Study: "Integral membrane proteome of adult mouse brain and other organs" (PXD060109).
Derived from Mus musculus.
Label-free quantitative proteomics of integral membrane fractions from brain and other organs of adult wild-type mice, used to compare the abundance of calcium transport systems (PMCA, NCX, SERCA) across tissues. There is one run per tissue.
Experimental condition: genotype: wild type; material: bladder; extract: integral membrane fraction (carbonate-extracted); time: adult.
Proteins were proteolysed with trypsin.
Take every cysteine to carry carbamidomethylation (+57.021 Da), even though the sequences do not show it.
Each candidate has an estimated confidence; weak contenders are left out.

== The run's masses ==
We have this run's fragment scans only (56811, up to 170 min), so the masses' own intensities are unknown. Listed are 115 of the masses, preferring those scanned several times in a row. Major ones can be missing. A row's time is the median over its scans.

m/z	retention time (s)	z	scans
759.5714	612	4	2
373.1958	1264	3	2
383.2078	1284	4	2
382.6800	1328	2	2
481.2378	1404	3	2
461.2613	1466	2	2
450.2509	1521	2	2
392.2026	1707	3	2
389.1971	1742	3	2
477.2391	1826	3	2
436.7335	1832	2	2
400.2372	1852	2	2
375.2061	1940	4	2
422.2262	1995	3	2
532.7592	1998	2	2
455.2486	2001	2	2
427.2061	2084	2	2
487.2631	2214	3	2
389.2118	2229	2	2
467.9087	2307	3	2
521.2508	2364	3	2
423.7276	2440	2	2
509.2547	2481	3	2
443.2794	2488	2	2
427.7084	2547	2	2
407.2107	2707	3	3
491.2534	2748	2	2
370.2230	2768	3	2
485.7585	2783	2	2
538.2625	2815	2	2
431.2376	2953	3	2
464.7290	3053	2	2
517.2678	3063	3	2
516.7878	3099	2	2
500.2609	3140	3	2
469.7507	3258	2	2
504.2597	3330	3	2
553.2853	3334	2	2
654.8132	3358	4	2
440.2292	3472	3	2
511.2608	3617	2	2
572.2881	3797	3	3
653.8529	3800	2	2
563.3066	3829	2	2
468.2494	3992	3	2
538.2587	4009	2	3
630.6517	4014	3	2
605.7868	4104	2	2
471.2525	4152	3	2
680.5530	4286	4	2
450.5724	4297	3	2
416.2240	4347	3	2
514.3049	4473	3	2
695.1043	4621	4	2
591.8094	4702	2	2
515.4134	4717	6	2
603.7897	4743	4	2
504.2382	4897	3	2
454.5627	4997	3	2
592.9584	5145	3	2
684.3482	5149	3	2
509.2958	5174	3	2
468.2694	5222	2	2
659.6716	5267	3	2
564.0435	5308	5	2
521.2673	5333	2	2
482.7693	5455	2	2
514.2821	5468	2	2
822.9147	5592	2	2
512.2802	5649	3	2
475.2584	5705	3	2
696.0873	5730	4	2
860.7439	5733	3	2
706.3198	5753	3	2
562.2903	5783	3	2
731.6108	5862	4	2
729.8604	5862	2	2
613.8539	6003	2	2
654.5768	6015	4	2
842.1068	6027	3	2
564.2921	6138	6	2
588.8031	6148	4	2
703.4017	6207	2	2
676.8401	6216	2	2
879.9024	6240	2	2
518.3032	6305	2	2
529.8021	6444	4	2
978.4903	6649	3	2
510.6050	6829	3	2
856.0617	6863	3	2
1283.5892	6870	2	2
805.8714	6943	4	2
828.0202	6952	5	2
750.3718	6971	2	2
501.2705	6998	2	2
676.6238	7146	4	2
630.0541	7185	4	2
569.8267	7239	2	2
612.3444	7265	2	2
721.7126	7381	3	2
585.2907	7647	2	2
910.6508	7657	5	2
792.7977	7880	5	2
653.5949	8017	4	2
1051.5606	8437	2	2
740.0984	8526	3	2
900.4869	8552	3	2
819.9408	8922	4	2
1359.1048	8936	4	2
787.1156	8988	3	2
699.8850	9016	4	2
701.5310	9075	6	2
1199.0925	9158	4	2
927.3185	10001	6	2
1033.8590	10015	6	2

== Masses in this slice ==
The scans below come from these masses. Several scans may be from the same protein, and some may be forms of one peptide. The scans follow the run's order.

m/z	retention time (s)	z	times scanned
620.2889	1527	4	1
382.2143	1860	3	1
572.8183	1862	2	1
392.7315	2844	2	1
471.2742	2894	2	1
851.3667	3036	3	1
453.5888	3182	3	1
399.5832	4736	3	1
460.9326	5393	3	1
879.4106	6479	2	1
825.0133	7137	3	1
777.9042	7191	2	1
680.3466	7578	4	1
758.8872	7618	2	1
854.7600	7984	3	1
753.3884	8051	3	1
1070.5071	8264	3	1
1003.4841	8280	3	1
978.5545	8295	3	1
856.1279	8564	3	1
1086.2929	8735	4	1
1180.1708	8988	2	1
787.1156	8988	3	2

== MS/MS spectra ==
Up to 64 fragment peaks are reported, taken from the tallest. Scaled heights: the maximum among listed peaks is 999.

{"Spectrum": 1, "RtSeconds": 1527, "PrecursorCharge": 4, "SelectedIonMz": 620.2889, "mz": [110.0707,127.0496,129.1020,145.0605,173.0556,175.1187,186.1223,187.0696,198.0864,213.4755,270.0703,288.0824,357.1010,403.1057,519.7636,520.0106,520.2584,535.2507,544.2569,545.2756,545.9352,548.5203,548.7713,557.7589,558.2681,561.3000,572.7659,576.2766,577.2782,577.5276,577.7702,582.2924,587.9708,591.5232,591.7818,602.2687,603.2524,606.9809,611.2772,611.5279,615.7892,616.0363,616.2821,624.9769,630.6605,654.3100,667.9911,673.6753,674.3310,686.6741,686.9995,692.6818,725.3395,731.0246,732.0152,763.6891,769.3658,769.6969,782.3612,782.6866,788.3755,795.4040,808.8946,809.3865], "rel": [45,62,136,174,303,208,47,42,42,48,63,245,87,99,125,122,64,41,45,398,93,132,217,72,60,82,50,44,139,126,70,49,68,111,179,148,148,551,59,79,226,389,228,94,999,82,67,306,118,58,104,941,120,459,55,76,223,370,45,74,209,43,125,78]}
Top hit: unassigned

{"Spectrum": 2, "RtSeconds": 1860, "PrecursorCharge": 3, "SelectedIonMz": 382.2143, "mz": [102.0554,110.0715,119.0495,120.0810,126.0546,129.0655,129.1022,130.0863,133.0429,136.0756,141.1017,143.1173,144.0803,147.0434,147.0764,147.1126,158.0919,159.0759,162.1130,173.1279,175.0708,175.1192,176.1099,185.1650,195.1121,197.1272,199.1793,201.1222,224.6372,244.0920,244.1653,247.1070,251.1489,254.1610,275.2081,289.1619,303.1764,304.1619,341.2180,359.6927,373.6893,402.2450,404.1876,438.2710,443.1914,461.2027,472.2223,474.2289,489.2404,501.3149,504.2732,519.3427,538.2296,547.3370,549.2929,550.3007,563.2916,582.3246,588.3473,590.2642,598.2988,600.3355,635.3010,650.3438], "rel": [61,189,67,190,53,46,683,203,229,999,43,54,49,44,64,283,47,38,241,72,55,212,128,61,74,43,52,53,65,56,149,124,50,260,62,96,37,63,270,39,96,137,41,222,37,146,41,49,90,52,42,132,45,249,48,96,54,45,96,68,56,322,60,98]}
Top hit: RPPPVCPPPK
Match probability: 99%
Assignments: y(1)-H2O (129.10), y(1)-NH3 (130.09), Imm-C(cam) (133.04), y(1) (147.11), b(3)++ (176.11), b(4)++ (224.64), y(2) (244.17), b(2) (254.16), y(3) (341.22), y(4) (438.27), a(5) (519.34), b(5) (547.34), y(5) (598.30)

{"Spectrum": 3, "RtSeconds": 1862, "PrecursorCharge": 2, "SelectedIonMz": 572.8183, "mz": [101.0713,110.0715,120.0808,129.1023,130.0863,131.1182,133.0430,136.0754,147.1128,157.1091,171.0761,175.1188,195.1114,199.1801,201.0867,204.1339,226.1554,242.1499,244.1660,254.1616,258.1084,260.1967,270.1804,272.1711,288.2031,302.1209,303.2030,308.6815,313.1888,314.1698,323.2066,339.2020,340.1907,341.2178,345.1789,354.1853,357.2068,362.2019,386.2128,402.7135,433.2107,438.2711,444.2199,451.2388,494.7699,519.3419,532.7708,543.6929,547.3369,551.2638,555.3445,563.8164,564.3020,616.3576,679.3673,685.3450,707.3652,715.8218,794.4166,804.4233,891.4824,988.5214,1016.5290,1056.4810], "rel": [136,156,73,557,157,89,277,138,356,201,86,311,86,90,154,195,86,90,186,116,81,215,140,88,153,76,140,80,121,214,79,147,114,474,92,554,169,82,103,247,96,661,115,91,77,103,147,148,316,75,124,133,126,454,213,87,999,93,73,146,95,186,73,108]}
Same neutral mass as scan 2, at another charge and at about the same time. Shared peaks include that scan's b(2), b(5), y(1), y(2), y(3) and y(4).
Top hit: RPPPVCPPPK
Match probability: 99%
Assignments: y(1)-H2O (129.10), y(1)-NH3 (130.09), Imm-C(cam) (133.04), y(1) (147.11), int. PP (195.11), y(2)-H2O (226.16), y(2) (244.17), b(2) (254.16), y(3)-H2O (323.21), y(3) (341.22), b(6)-H2O++ (345.18), b(6)++ (354.19), b(7)++ (402.71), y(4) (438.27), b(8)++ (451.24), y(9)++ (494.77), a(5) (519.34), b(5) (547.34), int. PPPVC (551.26), prec-H2O++ (563.82), prec-NH3++ (564.30), a(6) (679.37), b(6) (707.37), y(7) (794.42), b(7) (804.42), y(8) (891.48), y(9) (988.52)

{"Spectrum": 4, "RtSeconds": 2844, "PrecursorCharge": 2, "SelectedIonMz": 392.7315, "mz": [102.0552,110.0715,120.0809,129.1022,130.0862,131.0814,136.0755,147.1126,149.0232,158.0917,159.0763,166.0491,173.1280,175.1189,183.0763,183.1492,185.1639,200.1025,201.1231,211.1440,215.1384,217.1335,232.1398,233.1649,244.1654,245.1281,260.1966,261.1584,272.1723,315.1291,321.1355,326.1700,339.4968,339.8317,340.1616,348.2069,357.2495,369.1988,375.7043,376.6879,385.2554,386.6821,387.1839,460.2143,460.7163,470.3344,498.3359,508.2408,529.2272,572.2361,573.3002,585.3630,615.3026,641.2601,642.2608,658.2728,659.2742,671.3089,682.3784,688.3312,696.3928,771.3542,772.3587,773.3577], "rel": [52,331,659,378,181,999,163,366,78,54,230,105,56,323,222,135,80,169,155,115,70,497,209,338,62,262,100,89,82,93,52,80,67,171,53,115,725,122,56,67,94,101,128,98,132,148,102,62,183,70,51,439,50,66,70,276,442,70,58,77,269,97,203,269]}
Top hit: AQDLPLK
Match probability: 99%
Assignments: y(1)-H2O (129.10), y(1)-NH3 (130.09), y(1) (147.11), b(2)-NH3 (183.08), b(2) (200.10), y(2) (260.20), b(3) (315.13), int. DLP (326.17), y(6)-H2O++ (348.21), y(3) (357.25), y(4) (470.33), b(5)-NH3 (508.24), y(5) (585.36), y(6)-NH3 (696.39)

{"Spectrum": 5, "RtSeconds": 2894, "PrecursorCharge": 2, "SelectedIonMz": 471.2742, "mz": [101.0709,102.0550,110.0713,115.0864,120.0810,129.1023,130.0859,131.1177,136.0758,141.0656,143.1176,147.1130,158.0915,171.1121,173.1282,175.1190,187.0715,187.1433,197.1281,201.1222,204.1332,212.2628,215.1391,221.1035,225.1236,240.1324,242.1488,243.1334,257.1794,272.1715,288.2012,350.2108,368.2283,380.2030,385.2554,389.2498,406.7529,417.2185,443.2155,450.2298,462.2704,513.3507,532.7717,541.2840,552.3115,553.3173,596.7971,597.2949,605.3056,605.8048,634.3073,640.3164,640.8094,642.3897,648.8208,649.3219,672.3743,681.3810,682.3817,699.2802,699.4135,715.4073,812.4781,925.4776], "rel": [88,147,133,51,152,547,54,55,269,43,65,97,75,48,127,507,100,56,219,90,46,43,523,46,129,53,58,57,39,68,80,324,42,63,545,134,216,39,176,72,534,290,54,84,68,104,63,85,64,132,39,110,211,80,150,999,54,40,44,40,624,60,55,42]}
Top hit: ELGEKPLR
Match probability: 99%
Assignments: a(1) (102.06), int. LG-CO (143.12), y(1)-NH3 (158.09), int. LG (171.11), y(1) (175.12), int. GE (187.07), a(2) (215.14), b(2)-H2O (225.12), b(2) (243.13), y(4)++ (257.18), y(2) (288.20), y(6)++ (350.21), y(3)-NH3 (368.23), y(3) (385.26), y(7)++ (406.75), prec-H2O++ (462.27), y(4) (513.35), y(5) (642.39), y(6)-NH3 (682.38), y(6) (699.41)

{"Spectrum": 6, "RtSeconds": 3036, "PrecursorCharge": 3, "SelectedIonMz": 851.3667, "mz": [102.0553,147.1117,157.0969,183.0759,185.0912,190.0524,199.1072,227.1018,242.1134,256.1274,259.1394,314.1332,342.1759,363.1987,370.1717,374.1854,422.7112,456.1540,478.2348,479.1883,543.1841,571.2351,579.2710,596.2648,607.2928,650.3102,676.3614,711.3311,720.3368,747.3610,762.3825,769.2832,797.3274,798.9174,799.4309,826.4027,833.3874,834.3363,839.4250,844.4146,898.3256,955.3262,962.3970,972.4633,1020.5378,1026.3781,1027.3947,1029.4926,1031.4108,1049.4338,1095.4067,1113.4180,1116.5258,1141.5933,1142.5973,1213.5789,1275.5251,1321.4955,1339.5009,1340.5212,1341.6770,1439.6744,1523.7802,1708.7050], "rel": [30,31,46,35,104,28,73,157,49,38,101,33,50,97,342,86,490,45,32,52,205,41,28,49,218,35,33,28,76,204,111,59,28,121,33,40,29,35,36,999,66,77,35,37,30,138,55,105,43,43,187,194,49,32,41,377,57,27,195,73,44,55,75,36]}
Top hit: [Acetyl]-M[Oxidation]EHSPEEGASPEPSGQPPATDSTR
Match probability: 99%
Assignments: Imm-E (102.06), int. SP-CO (157.10), int. SP (185.09), b(1) (190.05), int. PE-CO (199.11), int. PE (227.10), int. PSG (242.11), int. ASP (256.13), y(2)-NH3 (259.14), int. SPE (314.13), y(3) (363.20), int. PSGQ (370.17), y(7)++ (374.19), y(8)++ (422.71), b(3) (456.15), b(4)-CH4SO (479.19), b(4) (543.18), int. PEEGAS (571.24), y(5) (579.27), int. PEPSGQ (596.26), y(12)++ (607.29), y(6) (650.31), y(14)-H2O++ (711.33), y(14)++ (720.34), y(7) (747.36), b(6) (769.28), y(8)-H2O (826.40), y(8) (844.41), b(7) (898.33), y(9) (972.46), b(9) (1026.38), y(10) (1029.49), b(10)-H2O (1095.41), b(10) (1113.42), y(11) (1116.53), y(12) (1213.58), b(12)-H2O (1321.50), b(12) (1339.50), y(14) (1439.67)

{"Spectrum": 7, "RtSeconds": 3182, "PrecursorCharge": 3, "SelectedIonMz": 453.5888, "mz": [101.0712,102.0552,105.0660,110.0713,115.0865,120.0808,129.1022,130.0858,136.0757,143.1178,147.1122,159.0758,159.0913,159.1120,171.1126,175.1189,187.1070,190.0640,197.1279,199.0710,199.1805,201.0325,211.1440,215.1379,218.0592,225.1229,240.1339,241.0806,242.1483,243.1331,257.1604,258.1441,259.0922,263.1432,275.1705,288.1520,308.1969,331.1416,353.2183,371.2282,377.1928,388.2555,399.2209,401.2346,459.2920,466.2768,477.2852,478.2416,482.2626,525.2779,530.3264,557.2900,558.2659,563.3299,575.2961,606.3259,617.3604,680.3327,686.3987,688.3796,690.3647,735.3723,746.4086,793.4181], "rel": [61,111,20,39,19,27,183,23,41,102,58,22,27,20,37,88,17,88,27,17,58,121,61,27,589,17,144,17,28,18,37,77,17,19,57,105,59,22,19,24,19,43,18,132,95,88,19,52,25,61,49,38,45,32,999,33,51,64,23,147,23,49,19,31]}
Top hit: LKELEESAAIQK
Match probability: 90%
Assignments: Imm-Q (101.07), Imm-E (102.06), y(1)-H2O (129.10), y(1)-NH3 (130.09), y(1) (147.11), y(2)-H2O (257.16), y(2)-NH3 (258.14), y(2) (275.17), b(3)-H2O (353.22), b(3) (371.23), y(3) (388.26), y(4) (459.29), y(5) (530.33), y(6) (617.36), y(7) (746.41)
Probably co-isolated: GCIPTMAR/2 at m/z 453.22, with y(1) (175.12), b(2) (218.06), b(3) (331.14), y(3) (377.19), y(4) (478.24), y(5) (575.30), y(6) (688.38)

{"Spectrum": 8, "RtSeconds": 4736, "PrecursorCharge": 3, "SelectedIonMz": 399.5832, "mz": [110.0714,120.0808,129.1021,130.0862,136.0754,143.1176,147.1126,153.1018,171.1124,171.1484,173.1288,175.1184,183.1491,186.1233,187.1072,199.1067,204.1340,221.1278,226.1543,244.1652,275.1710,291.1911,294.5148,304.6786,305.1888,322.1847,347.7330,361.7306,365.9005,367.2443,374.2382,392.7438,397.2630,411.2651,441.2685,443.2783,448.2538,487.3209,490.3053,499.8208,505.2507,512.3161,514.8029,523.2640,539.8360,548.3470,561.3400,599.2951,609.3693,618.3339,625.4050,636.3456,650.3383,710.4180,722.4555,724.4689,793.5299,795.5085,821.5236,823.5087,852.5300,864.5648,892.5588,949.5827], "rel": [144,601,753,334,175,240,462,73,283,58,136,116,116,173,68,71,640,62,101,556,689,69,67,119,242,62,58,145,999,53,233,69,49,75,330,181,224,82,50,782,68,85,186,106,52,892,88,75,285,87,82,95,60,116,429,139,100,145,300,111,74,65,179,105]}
Top hit: TPIRLELVAGK
Match probability: 99%
Assignments: y(1)-H2O (129.10), y(1)-NH3 (130.09), y(1) (147.11), a(2) (171.11), y(2)-H2O (186.12), y(2)-NH3 (187.11), b(2) (199.11), y(2) (204.13), y(5)++ (244.17), y(3) (275.17), b(5)++ (291.19), y(10)+++ (365.90), int. PIR (367.24), y(4) (374.24), y(8)++ (443.28), y(5) (487.32), y(9)++ (499.82), int. IRLE (512.32), y(10)-NH3++ (539.84), y(10)++ (548.35), int. PIRLE (609.37), b(6) (710.42), int. PIRLEL (722.46), a(7) (795.51), b(7) (823.51)

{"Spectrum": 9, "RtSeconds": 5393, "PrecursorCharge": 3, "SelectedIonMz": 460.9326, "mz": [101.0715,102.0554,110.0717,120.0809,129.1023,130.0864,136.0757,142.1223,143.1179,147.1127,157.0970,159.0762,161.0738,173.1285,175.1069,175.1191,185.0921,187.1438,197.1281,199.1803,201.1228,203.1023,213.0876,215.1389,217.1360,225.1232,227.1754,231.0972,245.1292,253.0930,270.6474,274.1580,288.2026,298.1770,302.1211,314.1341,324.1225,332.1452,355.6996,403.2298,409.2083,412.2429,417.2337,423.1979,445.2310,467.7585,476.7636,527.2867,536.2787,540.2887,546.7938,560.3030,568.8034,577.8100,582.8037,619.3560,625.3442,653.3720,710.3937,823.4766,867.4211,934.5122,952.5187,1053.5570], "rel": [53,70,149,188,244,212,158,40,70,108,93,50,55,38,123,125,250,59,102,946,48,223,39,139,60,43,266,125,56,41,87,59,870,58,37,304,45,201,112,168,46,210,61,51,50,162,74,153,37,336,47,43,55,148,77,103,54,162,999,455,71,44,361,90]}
Top hit: ILTTEIGLHDLR
Match probability: 99%
Assignments: Imm-E (102.06), Imm-H (110.07), int. TT-CO (175.11), y(1) (175.12), int. TT-H2O (185.09), int. LT-CO (187.14), int. LT-H2O (197.13), a(2) (199.18), int. TT (203.10), int. TE-H2O (213.09), int. LT (215.14), b(2) (227.18), int. TE (231.10), int. HD (253.09), y(4)++ (270.65), y(2) (288.20), int. TTE-H2O (314.13), int. TTE (332.15), y(6)++ (355.70), y(3) (403.23), y(7)++ (412.24), int. GLHD (423.20), int. LTTE (445.23), y(8)-H2O++ (467.76), y(8)++ (476.76), y(9)++ (527.29), y(4) (540.29), y(10)-H2O++ (568.80), y(10)++ (577.81), y(11)-H2O++ (625.34), y(5) (653.37), y(6) (710.39), y(7) (823.48), y(8)-H2O (934.51), y(8) (952.52)

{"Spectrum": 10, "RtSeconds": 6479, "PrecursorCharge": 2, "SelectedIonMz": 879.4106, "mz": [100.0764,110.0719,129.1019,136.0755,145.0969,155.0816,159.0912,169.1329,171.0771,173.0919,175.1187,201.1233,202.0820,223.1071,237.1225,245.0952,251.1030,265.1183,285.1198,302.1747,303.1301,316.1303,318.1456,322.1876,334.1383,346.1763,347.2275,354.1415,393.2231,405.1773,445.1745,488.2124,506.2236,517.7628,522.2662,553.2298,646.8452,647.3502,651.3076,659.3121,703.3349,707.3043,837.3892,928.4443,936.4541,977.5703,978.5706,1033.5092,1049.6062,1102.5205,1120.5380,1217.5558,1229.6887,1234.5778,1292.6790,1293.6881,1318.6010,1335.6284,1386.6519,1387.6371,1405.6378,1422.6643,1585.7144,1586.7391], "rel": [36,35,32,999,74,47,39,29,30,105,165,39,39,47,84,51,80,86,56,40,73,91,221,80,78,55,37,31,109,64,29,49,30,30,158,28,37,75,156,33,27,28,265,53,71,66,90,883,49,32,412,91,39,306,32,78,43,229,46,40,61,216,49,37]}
Top hit: ATYSTNSPVWEEAFR
Match probability: 99%
Assignments: Imm-Y (136.08), a(2) (145.10), b(2)-H2O (155.08), Imm-W (159.09), b(2) (173.09), y(1) (175.12), int. NS (202.08), int. YS-CO (223.11), int. TY-CO (237.12), int. YS (251.10), int. TY (265.12), int. STN-H2O (285.12), int. STN (303.13), int. WE (316.13), b(3)-H2O (318.15), y(2) (322.19), y(3) (393.22), b(4)-H2O (405.18), b(5)-H2O (506.22), y(4) (522.27), y(5) (651.31), y(11)-H2O++ (659.31), b(7)-H2O (707.30), y(6) (837.39), y(7) (936.45), y(8) (1033.51), y(9)-H2O (1102.52), y(9) (1120.54), y(10)-NH3 (1217.56), y(10) (1234.58), y(11)-NH3 (1318.60), y(11) (1335.63), y(12)-NH3 (1405.64), y(12) (1422.66), y(13) (1585.71)

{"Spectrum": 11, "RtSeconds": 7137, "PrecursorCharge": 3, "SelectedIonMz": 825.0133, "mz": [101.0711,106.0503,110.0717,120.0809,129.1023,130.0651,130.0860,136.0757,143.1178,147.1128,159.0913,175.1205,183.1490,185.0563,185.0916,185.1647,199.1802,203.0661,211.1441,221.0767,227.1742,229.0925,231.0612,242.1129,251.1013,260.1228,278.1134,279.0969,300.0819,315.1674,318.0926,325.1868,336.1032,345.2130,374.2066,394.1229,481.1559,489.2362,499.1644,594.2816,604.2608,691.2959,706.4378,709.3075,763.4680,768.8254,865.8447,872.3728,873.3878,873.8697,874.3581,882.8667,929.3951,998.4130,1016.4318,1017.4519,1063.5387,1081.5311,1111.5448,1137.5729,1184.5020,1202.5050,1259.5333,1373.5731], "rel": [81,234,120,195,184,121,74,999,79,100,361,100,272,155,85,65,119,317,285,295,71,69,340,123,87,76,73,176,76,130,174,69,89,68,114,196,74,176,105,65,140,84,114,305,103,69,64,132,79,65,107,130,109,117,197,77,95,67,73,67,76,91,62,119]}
Top hit: LLDDHDYGSWGNYNNPLYDDS
Match probability: 99%
Assignments: y(1) (106.05), Imm-H (110.07), Imm-Y (136.08), Imm-W (159.09), int. PL-CO (183.15), a(2) (199.18), y(2)-H2O (203.07), int. PL (211.14), y(2) (221.08), b(2) (227.17), int. NN (229.09), int. DD (231.06), int. DY-CO (251.10), int. NY (278.11), int. DY (279.10), y(3)-H2O (318.09), int. NPL (325.19), y(3) (336.10), int. PLY (374.21), int. YDD (394.12), y(4)-H2O (481.16), int. PLYD (489.24), y(4) (499.16), b(5) (594.28), int. PLYDD (604.26), b(6)-H2O (691.30), b(6) (709.31), b(13)++ (768.83), b(7) (872.37), b(15)-H2O++ (873.87), b(15)-NH3++ (874.36), b(15)++ (882.87), b(8) (929.40), b(9)-H2O (998.41), b(9) (1016.43), b(20)++ (1184.50), b(10) (1202.51), b(11) (1259.53), b(12) (1373.57)

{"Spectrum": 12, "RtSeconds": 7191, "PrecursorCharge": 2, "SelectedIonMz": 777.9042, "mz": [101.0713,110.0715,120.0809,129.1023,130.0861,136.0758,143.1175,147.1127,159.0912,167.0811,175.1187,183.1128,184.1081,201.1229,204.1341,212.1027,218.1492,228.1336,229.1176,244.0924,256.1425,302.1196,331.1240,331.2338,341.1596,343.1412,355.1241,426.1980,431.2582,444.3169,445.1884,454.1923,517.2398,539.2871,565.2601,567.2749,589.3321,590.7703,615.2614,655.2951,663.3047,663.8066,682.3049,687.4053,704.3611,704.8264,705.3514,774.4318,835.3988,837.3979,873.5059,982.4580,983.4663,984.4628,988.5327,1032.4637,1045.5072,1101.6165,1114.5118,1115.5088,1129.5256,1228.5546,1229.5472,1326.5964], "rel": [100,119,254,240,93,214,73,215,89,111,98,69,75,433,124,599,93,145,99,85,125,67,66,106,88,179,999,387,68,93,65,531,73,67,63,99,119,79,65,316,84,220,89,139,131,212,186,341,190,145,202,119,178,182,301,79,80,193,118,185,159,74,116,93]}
Top hit: [Gln->pyro-Glu]-QDQVLDVSGADILAK
Match probability: 99%
Assignments: Imm-Q (101.07), y(1)-H2O (129.10), y(1)-NH3 (130.09), y(1) (147.11), y(2)-NH3 (201.12), y(2) (218.15), int. GAD (244.09), int. SGAD (331.12), y(3) (331.23), b(3) (355.12), a(4) (426.20), y(4) (444.32), b(4) (454.19), b(5) (567.27), b(6) (682.30), y(7) (687.41), y(8) (774.43), y(9) (873.51), y(10) (988.53), y(11) (1101.62)
Probably co-isolated: DIPNMFMDSAGGLGK/2 at m/z 776.86, with y(2) (204.13), b(2) (229.12), y(5) (431.26), y(7) (589.33), y(8) (704.36), y(9) (835.40)

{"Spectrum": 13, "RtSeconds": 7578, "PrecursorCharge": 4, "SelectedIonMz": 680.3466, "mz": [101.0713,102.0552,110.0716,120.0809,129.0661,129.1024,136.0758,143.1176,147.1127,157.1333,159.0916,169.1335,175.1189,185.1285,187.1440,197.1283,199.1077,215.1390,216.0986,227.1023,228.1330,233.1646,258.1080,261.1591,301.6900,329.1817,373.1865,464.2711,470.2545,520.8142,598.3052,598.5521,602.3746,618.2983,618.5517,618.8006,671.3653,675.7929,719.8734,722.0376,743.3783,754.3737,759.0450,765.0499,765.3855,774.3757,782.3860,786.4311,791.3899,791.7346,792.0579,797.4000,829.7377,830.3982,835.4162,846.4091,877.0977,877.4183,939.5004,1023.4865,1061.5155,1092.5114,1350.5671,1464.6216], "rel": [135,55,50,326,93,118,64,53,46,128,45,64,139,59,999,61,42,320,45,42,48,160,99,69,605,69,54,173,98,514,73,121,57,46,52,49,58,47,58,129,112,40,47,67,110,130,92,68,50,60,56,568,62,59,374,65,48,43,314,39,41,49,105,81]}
Top hit: TLNPEFNERFEWDLPLDGTLRR
Match probability: 90%
Assignments: Imm-E (102.06), Imm-F (120.08), Imm-W (159.09), y(1) (175.12), a(2) (187.14), b(2)-H2O (197.13), int. PE-CO (199.11), b(2) (215.14), int. PE (227.10), int. LN (228.13), y(5)++ (301.69), b(3) (329.18), y(8)++ (464.27), y(9)++ (520.81), y(19)++++ (598.31), y(19)++++ iso1 (598.55), y(5) (602.37), y(11)++ (671.37), y(17)+++ (722.04), y(18)+++ (765.05), y(18)+++ iso1 (765.39), y(19)+++ (797.40), y(20)+++ (835.42)

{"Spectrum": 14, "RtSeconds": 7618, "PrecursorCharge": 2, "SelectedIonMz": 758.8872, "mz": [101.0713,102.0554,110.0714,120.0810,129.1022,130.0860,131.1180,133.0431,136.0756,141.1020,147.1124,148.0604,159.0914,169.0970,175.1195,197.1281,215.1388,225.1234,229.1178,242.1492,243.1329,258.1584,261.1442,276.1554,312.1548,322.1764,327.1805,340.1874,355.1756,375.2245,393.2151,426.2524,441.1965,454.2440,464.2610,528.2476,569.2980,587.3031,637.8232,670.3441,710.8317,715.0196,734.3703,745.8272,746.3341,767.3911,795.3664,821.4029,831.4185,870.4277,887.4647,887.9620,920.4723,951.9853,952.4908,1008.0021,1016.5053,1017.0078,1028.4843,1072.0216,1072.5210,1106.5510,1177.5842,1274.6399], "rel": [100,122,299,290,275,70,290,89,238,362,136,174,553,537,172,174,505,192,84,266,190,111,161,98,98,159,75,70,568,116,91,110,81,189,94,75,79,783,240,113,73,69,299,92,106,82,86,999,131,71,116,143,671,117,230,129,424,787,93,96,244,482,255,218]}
Top hit: ELPAWVSFPDVEK
Match probability: 99%
Assignments: a(1) (102.06), Imm-F (120.08), y(1)-H2O (129.10), y(1)-NH3 (130.09), int. PA-CO (141.10), y(1) (147.11), Imm-W (159.09), int. PA (169.10), a(2) (215.14), b(2)-H2O (225.12), int. VE (229.12), b(2) (243.13), y(2) (276.16), int. PDV (312.15), b(3)-H2O (322.18), b(3) (340.19), int. PAW (355.18), y(3) (375.22), b(4)-H2O (393.22), int. PDVE (441.20), int. PAWV (454.24), y(5)-H2O (569.30), y(5) (587.30), y(11)++ (637.82), y(6) (734.37), y(7) (821.40), y(8) (920.47), y(9) (1106.55), y(10) (1177.58), y(11) (1274.64)

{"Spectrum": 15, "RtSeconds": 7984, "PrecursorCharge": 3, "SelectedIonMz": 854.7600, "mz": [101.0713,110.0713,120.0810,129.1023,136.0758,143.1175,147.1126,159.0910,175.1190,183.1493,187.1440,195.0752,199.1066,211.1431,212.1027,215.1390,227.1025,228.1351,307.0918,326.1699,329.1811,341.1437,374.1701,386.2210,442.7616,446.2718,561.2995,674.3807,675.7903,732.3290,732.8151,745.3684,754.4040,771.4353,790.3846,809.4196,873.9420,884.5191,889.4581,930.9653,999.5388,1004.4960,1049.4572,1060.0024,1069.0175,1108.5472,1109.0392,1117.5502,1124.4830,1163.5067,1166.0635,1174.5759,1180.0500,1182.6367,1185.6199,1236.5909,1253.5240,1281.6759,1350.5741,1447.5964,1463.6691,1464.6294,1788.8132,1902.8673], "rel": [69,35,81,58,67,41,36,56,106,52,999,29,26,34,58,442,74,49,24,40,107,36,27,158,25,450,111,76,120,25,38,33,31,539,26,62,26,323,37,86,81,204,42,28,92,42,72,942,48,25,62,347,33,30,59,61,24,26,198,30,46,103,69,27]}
Compared with scan 13, this peptide measures about 156.10 Da lighter. Shared peaks include scan 13's b(2), b(3) and y(1). Moved by the same mass, divided by the ion's charge: scan 13's y(5) to 446.27 (y(4) here), y(8)++ to 386.22 (y(7)++ here), y(9)++ to 442.76 (y(8)++ here), y(19)+++ to 745.37 (y(18)+++ here).
Top hit: TLNPEFNERFEWDLPLDGTLR
Match probability: 99%
Assignments: Imm-F (120.08), Imm-W (159.09), y(1) (175.12), int. LP-CO (183.15), a(2) (187.14), int. PE-CO (199.11), int. LP (211.14), int. NP (212.10), b(2) (215.14), int. PE (227.10), int. LN (228.14), int. DLP (326.17), b(3) (329.18), int. NPE (341.14), int. PEF (374.17), y(7)++ (386.22), y(8)++ (442.76), y(4) (446.27), y(5) (561.30), y(6) (674.38), y(18)+++ (745.37), y(7)-NH3 (754.40), y(7) (771.44), y(13)++ (809.42), y(14)++ (873.94), y(8) (884.52), y(15)++ (930.97), y(9) (999.54), y(16)++ (1004.50), y(17)-H2O++ (1060.00), y(17)++ (1069.02), y(18)-H2O++ (1108.55), y(18)-NH3++ (1109.04), y(18)++ (1117.55), y(19)-NH3++ (1166.06), y(19)++ (1174.58), y(10) (1185.62)

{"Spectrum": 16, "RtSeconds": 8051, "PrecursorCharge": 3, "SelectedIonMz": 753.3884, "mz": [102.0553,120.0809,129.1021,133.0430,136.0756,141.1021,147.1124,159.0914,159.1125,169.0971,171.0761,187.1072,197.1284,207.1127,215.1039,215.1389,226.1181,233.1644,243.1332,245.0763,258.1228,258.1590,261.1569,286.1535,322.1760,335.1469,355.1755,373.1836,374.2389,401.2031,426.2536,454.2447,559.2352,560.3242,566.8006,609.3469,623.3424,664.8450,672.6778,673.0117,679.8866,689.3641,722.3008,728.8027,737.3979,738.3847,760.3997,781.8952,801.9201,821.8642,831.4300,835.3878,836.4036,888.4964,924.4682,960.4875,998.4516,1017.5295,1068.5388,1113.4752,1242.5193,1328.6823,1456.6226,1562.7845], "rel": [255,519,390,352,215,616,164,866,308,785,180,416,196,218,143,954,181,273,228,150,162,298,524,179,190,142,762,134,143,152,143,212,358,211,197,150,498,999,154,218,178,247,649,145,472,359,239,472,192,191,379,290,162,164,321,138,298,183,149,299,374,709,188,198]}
Relative to scan 14, this peptide measures about 741.38 Da heavier. The peaks in common include scan 14's b(2) and y(1). Moved by the same mass: that scan's y(2) to 1017.53 (y(8) here), y(5) to 1328.68 (y(11) here), y(7) to 1562.78 (y(13) here).
Top hit: ELPAWVSFPDVEKAEWLNK
Match probability: 99%
Assignments: a(1) (102.06), Imm-F (120.08), y(1)-H2O (129.10), int. PA-CO (141.10), y(1) (147.11), Imm-W (159.09), int. VS-CO (159.11), int. PA (169.10), int. VS (187.11), int. DV (215.10), a(2) (215.14), b(2) (243.13), int. AW (258.12), int. WV-CO (258.16), y(2) (261.16), int. WV (286.15), b(3)-H2O (322.18), int. PAW (355.18), int. WVS (373.18), y(3) (374.24), int. PAWV (454.24), y(4) (560.32), y(11)++ (664.85), y(17)+++ (672.68), y(17)+++ iso1 (673.01), y(5) (689.36), y(12)++ (738.38), y(6) (760.40), y(13)++ (781.90), y(14)++ (831.43), y(7) (888.50), y(15)++ (924.47), y(8) (1017.53), y(11) (1328.68), y(13) (1562.78)
Probably co-isolated: LFYHKPQFAILDECTSAVSVDVEDYIYSHCR/5 at m/z 753.36, with y(2) (335.15), y(5) (722.30), y(6) (835.39), y(7) (998.45), y(8) (1113.48), y(9) (1242.52), y(11) (1456.62)

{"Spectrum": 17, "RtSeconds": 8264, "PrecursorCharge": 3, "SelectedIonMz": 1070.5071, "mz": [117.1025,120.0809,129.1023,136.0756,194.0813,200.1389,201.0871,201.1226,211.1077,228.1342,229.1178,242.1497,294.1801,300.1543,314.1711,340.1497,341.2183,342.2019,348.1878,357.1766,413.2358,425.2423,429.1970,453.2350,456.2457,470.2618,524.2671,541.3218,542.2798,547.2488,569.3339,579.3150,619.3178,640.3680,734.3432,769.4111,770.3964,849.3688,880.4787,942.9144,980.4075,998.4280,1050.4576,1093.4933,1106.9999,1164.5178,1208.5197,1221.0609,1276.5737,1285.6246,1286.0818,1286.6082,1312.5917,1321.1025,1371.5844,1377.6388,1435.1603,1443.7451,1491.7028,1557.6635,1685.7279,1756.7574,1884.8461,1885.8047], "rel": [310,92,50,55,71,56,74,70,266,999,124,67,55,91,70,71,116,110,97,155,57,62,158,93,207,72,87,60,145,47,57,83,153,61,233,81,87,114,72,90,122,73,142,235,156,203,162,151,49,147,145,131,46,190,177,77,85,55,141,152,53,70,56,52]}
Top hit: VQLDLAEIDLSQGAAQWYDLMDDRDKGGS
Match probability: 99%
Assignments: Imm-Y (136.08), a(2) (200.14), int. AE (201.09), int. LS (201.12), b(2)-NH3 (211.11), b(2) (228.13), int. LD (229.12), int. QL (242.15), int. DLA (300.15), int. LAE (314.17), b(3) (341.22), int. LDL (342.20), y(4) (348.19), int. QLD (357.18), int. DLAE (429.20), b(4) (456.25), int. QLDL (470.26), y(10)++ (547.25), b(5) (569.33), y(6) (619.32), b(6) (640.37), y(7) (734.34), b(7) (769.41), y(8) (849.37), y(17)++ (942.91), y(9) (980.41), y(18)-NH3++ (998.43), y(19)++ (1050.46), y(10) (1093.49), y(20)++ (1107.00), y(21)++ (1164.52), y(11) (1208.52), y(22)++ (1221.06), y(23)-H2O++ (1276.57), y(24)-NH3++ (1312.59), y(24)++ (1321.10), y(12) (1371.58), y(25)++ (1377.64), y(26)++ (1435.16), y(27)++ (1491.70), y(13) (1557.66), y(14) (1685.73), y(15) (1756.76)

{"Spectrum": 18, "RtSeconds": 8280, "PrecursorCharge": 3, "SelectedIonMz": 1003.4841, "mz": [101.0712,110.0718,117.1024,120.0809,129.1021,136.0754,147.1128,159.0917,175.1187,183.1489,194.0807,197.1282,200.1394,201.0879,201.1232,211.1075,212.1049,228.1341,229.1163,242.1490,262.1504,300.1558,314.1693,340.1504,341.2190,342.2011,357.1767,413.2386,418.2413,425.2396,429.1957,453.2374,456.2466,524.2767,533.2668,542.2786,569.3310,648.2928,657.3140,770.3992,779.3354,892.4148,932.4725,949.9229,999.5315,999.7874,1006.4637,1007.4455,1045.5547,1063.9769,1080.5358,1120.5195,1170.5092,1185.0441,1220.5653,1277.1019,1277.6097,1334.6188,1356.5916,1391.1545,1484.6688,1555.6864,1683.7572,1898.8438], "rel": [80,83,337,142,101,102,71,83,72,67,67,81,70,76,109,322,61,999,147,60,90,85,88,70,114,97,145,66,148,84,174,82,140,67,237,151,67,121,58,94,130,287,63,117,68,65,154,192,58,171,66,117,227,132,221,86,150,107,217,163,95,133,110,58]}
Compared with scan 17, the neutral mass is about 201.07 Da lighter. Recurring here: that scan's b(2), b(3), b(4) and b(5). Moved by the same mass: that scan's y(6) to 418.24 (y(3) here), y(7) to 533.27 (y(4) here), y(8) to 648.29 (y(5) here), y(9) to 779.34 (y(6) here), y(10) to 892.41 (y(7) here).
Top hit: VQLDLAEIDLSQGAAQWYDLMDDRDK
Match probability: 99%
Assignments: Imm-Q (101.07), y(1)-H2O (129.10), Imm-Y (136.08), y(1) (147.11), Imm-W (159.09), a(2) (200.14), int. AE (201.09), int. LS (201.12), b(2)-NH3 (211.11), b(2) (228.13), int. LD (229.12), int. QL (242.15), int. DLA (300.16), int. LAE (314.17), b(3) (341.22), int. LDL (342.20), int. QLD (357.18), int. LDLA (413.24), y(3) (418.24), int. DLAE (429.20), b(4) (456.25), y(4) (533.27), b(5) (569.33), y(5) (648.29), y(6) (779.34), y(7) (892.41), y(16)++ (949.92), y(17)++ (1006.46), y(8) (1007.45), y(18)++ (1063.98), y(19)++ (1120.52), y(9) (1170.51), y(20)++ (1185.04), y(21)++ (1220.57), y(22)++ (1277.10), y(22)++ iso1 (1277.61), y(23)++ (1334.62), y(10) (1356.59), y(24)++ (1391.15), y(12) (1555.69), y(14) (1683.76), y(16) (1898.84)

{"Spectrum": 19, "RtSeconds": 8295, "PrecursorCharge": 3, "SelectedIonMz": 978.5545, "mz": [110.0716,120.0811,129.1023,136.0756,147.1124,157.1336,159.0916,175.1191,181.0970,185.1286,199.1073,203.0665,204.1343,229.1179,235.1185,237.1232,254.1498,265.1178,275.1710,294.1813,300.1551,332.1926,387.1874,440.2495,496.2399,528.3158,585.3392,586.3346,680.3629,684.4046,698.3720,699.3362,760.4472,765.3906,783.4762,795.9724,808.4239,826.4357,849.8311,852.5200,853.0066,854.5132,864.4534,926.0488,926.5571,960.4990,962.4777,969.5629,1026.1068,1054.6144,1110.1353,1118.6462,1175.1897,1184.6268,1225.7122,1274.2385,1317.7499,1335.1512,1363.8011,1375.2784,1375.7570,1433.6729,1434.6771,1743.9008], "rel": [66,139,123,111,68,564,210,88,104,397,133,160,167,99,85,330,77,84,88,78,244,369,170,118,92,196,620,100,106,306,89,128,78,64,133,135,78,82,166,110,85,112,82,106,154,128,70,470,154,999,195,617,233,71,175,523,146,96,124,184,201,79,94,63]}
Top hit: ALDSPTLQGLSFIARPGELLAVVGPVGAGK
Match probability: 99%
Assignments: Imm-F (120.08), y(1)-H2O (129.10), y(1) (147.11), a(2) (157.13), int. PT-H2O (181.10), b(2) (185.13), int. PT (199.11), int. DS (203.07), y(2) (204.13), int. LD (229.12), int. VGP (254.15), y(3) (275.17), b(3) (300.16), y(4) (332.19), b(4) (387.19), int. PTLQ (440.25), y(6) (528.32), y(7) (585.34), b(7)-H2O (680.36), y(8) (684.40), b(7) (698.37), y(16)++ (760.45), y(9) (783.48), y(17)++ (795.97), b(8)-H2O (808.42), b(8) (826.44), y(18)++ (852.52), y(10) (854.51), y(19)++ (926.05), y(19)++ iso1 (926.56), y(20)++ (969.56), y(21)++ (1026.11), y(22)++ (1054.61), y(23)-NH3++ (1110.14), y(23)++ (1118.65), y(24)++ (1175.19), y(25)++ (1225.71), y(26)++ (1274.24), y(27)++ (1317.75), y(15) (1363.80), y(28)++ (1375.28)

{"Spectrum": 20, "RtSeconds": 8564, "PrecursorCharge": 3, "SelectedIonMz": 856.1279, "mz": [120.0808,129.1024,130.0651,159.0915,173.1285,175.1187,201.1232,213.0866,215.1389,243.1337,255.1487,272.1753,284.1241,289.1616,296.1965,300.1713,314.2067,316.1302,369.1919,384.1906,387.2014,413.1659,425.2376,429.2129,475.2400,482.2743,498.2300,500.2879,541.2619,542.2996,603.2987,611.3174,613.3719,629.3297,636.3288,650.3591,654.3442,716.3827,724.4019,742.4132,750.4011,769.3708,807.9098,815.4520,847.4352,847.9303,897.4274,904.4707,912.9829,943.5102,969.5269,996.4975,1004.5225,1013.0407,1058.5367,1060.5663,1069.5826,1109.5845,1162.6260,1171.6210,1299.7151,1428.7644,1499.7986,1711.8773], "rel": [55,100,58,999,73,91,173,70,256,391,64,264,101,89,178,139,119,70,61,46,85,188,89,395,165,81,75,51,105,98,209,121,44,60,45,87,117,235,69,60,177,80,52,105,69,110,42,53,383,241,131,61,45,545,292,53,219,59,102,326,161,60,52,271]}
Top hit: LEWLSLLPDAEKLDQVLQWNR
Match probability: 99%
Assignments: Imm-W (159.09), int. LS-CO (173.13), y(1) (175.12), int. LS (201.12), int. PD (213.09), a(2) (215.14), b(2) (243.13), int. WL-CO (272.18), int. PDA (284.12), y(2) (289.16), int. LSL-H2O (296.20), int. WL (300.17), int. LSL (314.21), int. EW (316.13), int. WLS-H2O (369.19), int. WLS (387.20), int. PDAE (413.17), b(3) (429.21), y(3) (475.24), int. WLSL (500.29), int. PDAEK (541.26), b(4) (542.30), y(4) (603.30), b(5)-H2O (611.32), b(5) (629.33), y(10)++ (650.36), int. PDAEKL (654.34), y(5) (716.38), b(6)-H2O (724.40), b(6) (742.41), y(12)++ (750.40), y(13)++ (807.91), y(6) (815.45), y(14)-H2O++ (847.44), y(14)-NH3++ (847.93), y(15)-NH3++ (904.47), y(15)++ (912.98), y(7) (943.51), y(16)++ (969.53), y(17)-NH3++ (1004.52), y(17)++ (1013.04), y(8) (1058.54), y(18)++ (1069.58), y(19)++ (1162.63), y(9) (1171.62), y(10) (1299.72), y(11) (1428.76), y(12) (1499.80), y(14) (1711.88)

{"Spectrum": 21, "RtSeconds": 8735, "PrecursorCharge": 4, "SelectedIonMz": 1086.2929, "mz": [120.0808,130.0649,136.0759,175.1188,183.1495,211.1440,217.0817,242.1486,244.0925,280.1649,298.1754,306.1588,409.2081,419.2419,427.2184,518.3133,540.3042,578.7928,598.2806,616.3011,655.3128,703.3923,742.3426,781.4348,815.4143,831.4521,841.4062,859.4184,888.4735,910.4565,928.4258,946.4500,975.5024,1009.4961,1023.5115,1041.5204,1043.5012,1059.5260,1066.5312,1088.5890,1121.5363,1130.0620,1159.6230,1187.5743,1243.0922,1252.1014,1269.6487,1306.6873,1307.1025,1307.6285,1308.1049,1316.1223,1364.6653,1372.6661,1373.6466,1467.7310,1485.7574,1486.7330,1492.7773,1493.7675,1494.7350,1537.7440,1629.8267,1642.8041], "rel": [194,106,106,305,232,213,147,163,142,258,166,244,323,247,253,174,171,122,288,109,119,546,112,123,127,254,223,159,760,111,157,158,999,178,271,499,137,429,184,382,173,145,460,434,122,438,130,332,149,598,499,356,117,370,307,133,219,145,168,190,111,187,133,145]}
Top hit: GEGTGTLGSVSLPLSELLQEDQLCLDHWFALSGQGQVLMR
Match probability: 99%
Assignments: Imm-F (120.08), y(1) (175.12), int. LP-CO (183.15), int. LP (211.14), int. SE (217.08), int. LQ (242.15), b(3) (244.09), int. SLP-H2O (280.16), int. SLP (298.18), y(2) (306.16), y(3) (419.24), int. PLSE (427.22), y(4) (518.31), int. PLSEL (540.30), b(7)-H2O (598.28), b(7) (616.30), b(8)-H2O (655.31), y(6) (703.39), b(9)-H2O (742.34), y(14)++ (815.41), y(7) (831.45), b(10)-H2O (841.41), b(10) (859.42), y(8) (888.47), b(11)-H2O (928.43), b(11) (946.45), y(9) (975.50), y(17)++ (1009.50), b(12)-H2O (1041.52), b(12) (1059.53), y(10) (1088.59), y(19)-NH3++ (1121.54), y(19)++ (1130.06), y(11) (1159.62), y(20)++ (1187.57), y(21)-H2O++ (1243.09), y(21)++ (1252.10), b(14) (1269.65), y(12) (1306.69), y(22)-H2O++ (1307.10), y(22)-NH3++ (1307.63), y(22)++ (1316.12), y(23)++ (1372.67), b(16)-H2O (1467.73), b(16) (1485.76), y(13) (1492.78), y(14) (1629.83)

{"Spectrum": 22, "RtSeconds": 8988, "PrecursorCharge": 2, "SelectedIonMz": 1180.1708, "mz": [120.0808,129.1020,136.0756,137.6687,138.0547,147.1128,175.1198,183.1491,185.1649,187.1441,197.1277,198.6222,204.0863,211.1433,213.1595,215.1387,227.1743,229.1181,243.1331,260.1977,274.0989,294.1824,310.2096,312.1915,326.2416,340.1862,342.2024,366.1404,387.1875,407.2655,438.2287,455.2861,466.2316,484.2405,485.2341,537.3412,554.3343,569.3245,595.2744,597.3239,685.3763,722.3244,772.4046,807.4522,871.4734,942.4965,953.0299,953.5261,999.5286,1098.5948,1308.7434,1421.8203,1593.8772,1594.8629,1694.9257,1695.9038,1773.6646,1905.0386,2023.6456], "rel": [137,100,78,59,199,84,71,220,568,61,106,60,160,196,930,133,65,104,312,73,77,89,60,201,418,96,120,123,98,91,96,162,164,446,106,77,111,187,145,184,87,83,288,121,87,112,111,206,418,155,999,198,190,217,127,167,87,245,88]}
Top hit: VILEPLTGDLPIVGAVSMFFIK
Match probability: 99%
Assignments: Imm-F (120.08), y(1)-H2O (129.10), y(1) (147.11), int. PL-CO (183.15), a(2) (185.16), int. LT-CO (187.14), int. LT-H2O (197.13), int. PL (211.14), b(2) (213.16), int. LT (215.14), int. IL (227.17), int. DL (229.12), int. LE (243.13), y(2) (260.20), int. PLT-H2O (294.18), int. PIV (310.21), int. PLT (312.19), b(3) (326.24), int. LEP (340.19), int. LTGD (387.19), y(3) (407.27), b(4) (455.29), int. PLTGD (484.24), int. PIVGAV (537.34), y(4) (554.33), int. PLTGDL (597.32), y(5) (685.38), y(6) (772.40), y(7) (871.47), y(8) (942.50), y(18)++ (953.03), y(18)++ iso1 (953.53), y(9) (999.53), y(10) (1098.59), y(12) (1308.74), y(13) (1421.82), y(15) (1593.88), y(16) (1694.93), y(18) (1905.04)

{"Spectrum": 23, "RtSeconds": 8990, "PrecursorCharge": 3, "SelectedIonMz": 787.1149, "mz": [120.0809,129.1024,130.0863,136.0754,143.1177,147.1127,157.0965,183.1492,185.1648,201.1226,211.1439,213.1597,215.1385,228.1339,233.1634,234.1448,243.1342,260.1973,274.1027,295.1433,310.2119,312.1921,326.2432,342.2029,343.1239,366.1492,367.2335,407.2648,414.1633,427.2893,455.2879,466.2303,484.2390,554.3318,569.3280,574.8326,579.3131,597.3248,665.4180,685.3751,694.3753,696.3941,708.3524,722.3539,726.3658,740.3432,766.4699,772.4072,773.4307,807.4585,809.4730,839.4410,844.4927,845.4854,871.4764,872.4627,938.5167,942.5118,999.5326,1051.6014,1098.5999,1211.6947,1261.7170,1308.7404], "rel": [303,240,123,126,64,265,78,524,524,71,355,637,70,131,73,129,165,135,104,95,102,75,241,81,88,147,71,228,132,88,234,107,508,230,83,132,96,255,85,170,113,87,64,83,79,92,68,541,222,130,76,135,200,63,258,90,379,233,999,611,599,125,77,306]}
Same neutral mass as scan 22, in a different charge state and at about the same time. Recurring here: that scan's y(4), y(5), y(6), y(7), y(8), y(9), y(10) and y(12).
Top hit: VILEPLTGDLPIVGAVSMFFIK
Match probability: 99%
Assignments: Imm-F (120.08), y(1)-H2O (129.10), y(1)-NH3 (130.09), y(1) (147.11), int. VG (157.10), int. PL-CO (183.15), a(2) (185.16), int. PL (211.14), b(2) (213.16), int. LT (215.14), int. VGA (228.13), int. LE (243.13), y(2) (260.20), int. TGD (274.10), int. FF (295.14), int. PIV (310.21), int. PLT (312.19), b(3) (326.24), int. SMF (366.15), int. PIVG (367.23), y(3) (407.26), a(4) (427.29), b(4) (455.29), int. PLTGD (484.24), y(4) (554.33), int. PLTGDL (597.32), b(6) (665.42), y(5) (685.38), b(7) (766.47), y(6) (772.41), y(16)-NH3++ (839.44), y(7) (871.48), b(9) (938.52), y(8) (942.51), y(9) (999.53), b(10) (1051.60), y(10) (1098.60), y(11) (1211.69), y(12) (1308.74)

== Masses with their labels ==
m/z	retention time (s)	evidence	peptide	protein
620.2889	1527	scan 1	unassigned	-
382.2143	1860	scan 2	RPPPVCPPPK	Sprr2a1
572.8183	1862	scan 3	RPPPVCPPPK	Sprr2a1
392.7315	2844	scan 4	AQDLPLK	Esyt1
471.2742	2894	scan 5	ELGEKPLR	Esyt1
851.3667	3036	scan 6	[Acetyl]-M[Oxidation]EHSPEEGASPEPSGQPPATDSTR	Esyt1
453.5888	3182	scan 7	LKELEESAAIQK	Abhd6
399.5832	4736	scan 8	TPIRLELVAGK	Cisd3
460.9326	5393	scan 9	ILTTEIGLHDLR	Abcc4
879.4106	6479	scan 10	ATYSTNSPVWEEAFR	Esyt1
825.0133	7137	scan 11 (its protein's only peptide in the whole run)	LLDDHDYGSWGNYNNPLYDDS	Parm1 (rests on one peptide)
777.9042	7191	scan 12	[Gln->pyro-Glu]-QDQVLDVSGADILAK	Abhd6
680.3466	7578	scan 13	TLNPEFNERFEWDLPLDGTLRR	Esyt1
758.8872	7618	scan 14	ELPAWVSFPDVEK	Esyt1
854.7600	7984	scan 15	TLNPEFNERFEWDLPLDGTLR	Esyt1
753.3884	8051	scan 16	ELPAWVSFPDVEKAEWLNK	Esyt1
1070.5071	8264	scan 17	VQLDLAEIDLSQGAAQWYDLMDDRDKGGS	Esyt1
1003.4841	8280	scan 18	VQLDLAEIDLSQGAAQWYDLMDDRDK	Esyt1
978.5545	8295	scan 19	ALDSPTLQGLSFIARPGELLAVVGPVGAGK	Abcc4
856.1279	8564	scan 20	LEWLSLLPDAEKLDQVLQWNR	Esyt1
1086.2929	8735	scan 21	GEGTGTLGSVSLPLSELLQEDQLCLDHWFALSGQGQVLMR	Esyt1
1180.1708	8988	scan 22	VILEPLTGDLPIVGAVSMFFIK	Esyt1
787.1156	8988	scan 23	VILEPLTGDLPIVGAVSMFFIK	Esyt1

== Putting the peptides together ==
- Scans 4, 5, 6, 10, 13, 14, 15, 16, 17, 18, 20, 21, 22 and 23: 13 peptides of Extended synaptotagmin-1 (Esyt1, Q3U7R1). These scans cover residues 1-24, 116-134, 175-182, 235-256, 436-456, 477-483, 506-520, 854-893, 1020-1041 and 1064-1092 of its 1092 residues.
- Scans 7 and 12: 2 peptides of Monoacylglycerol lipase ABHD6 (Abhd6, Q8R2Y0). These scans cover residues 188-199 and 277-291 of its 336 residues.
- Scans 9 and 19: 2 peptides of ATP-binding cassette sub-family C member 4 (Abcc4, E9Q236). These scans cover residues 422-451 and 1103-1114 of its 1325 residues.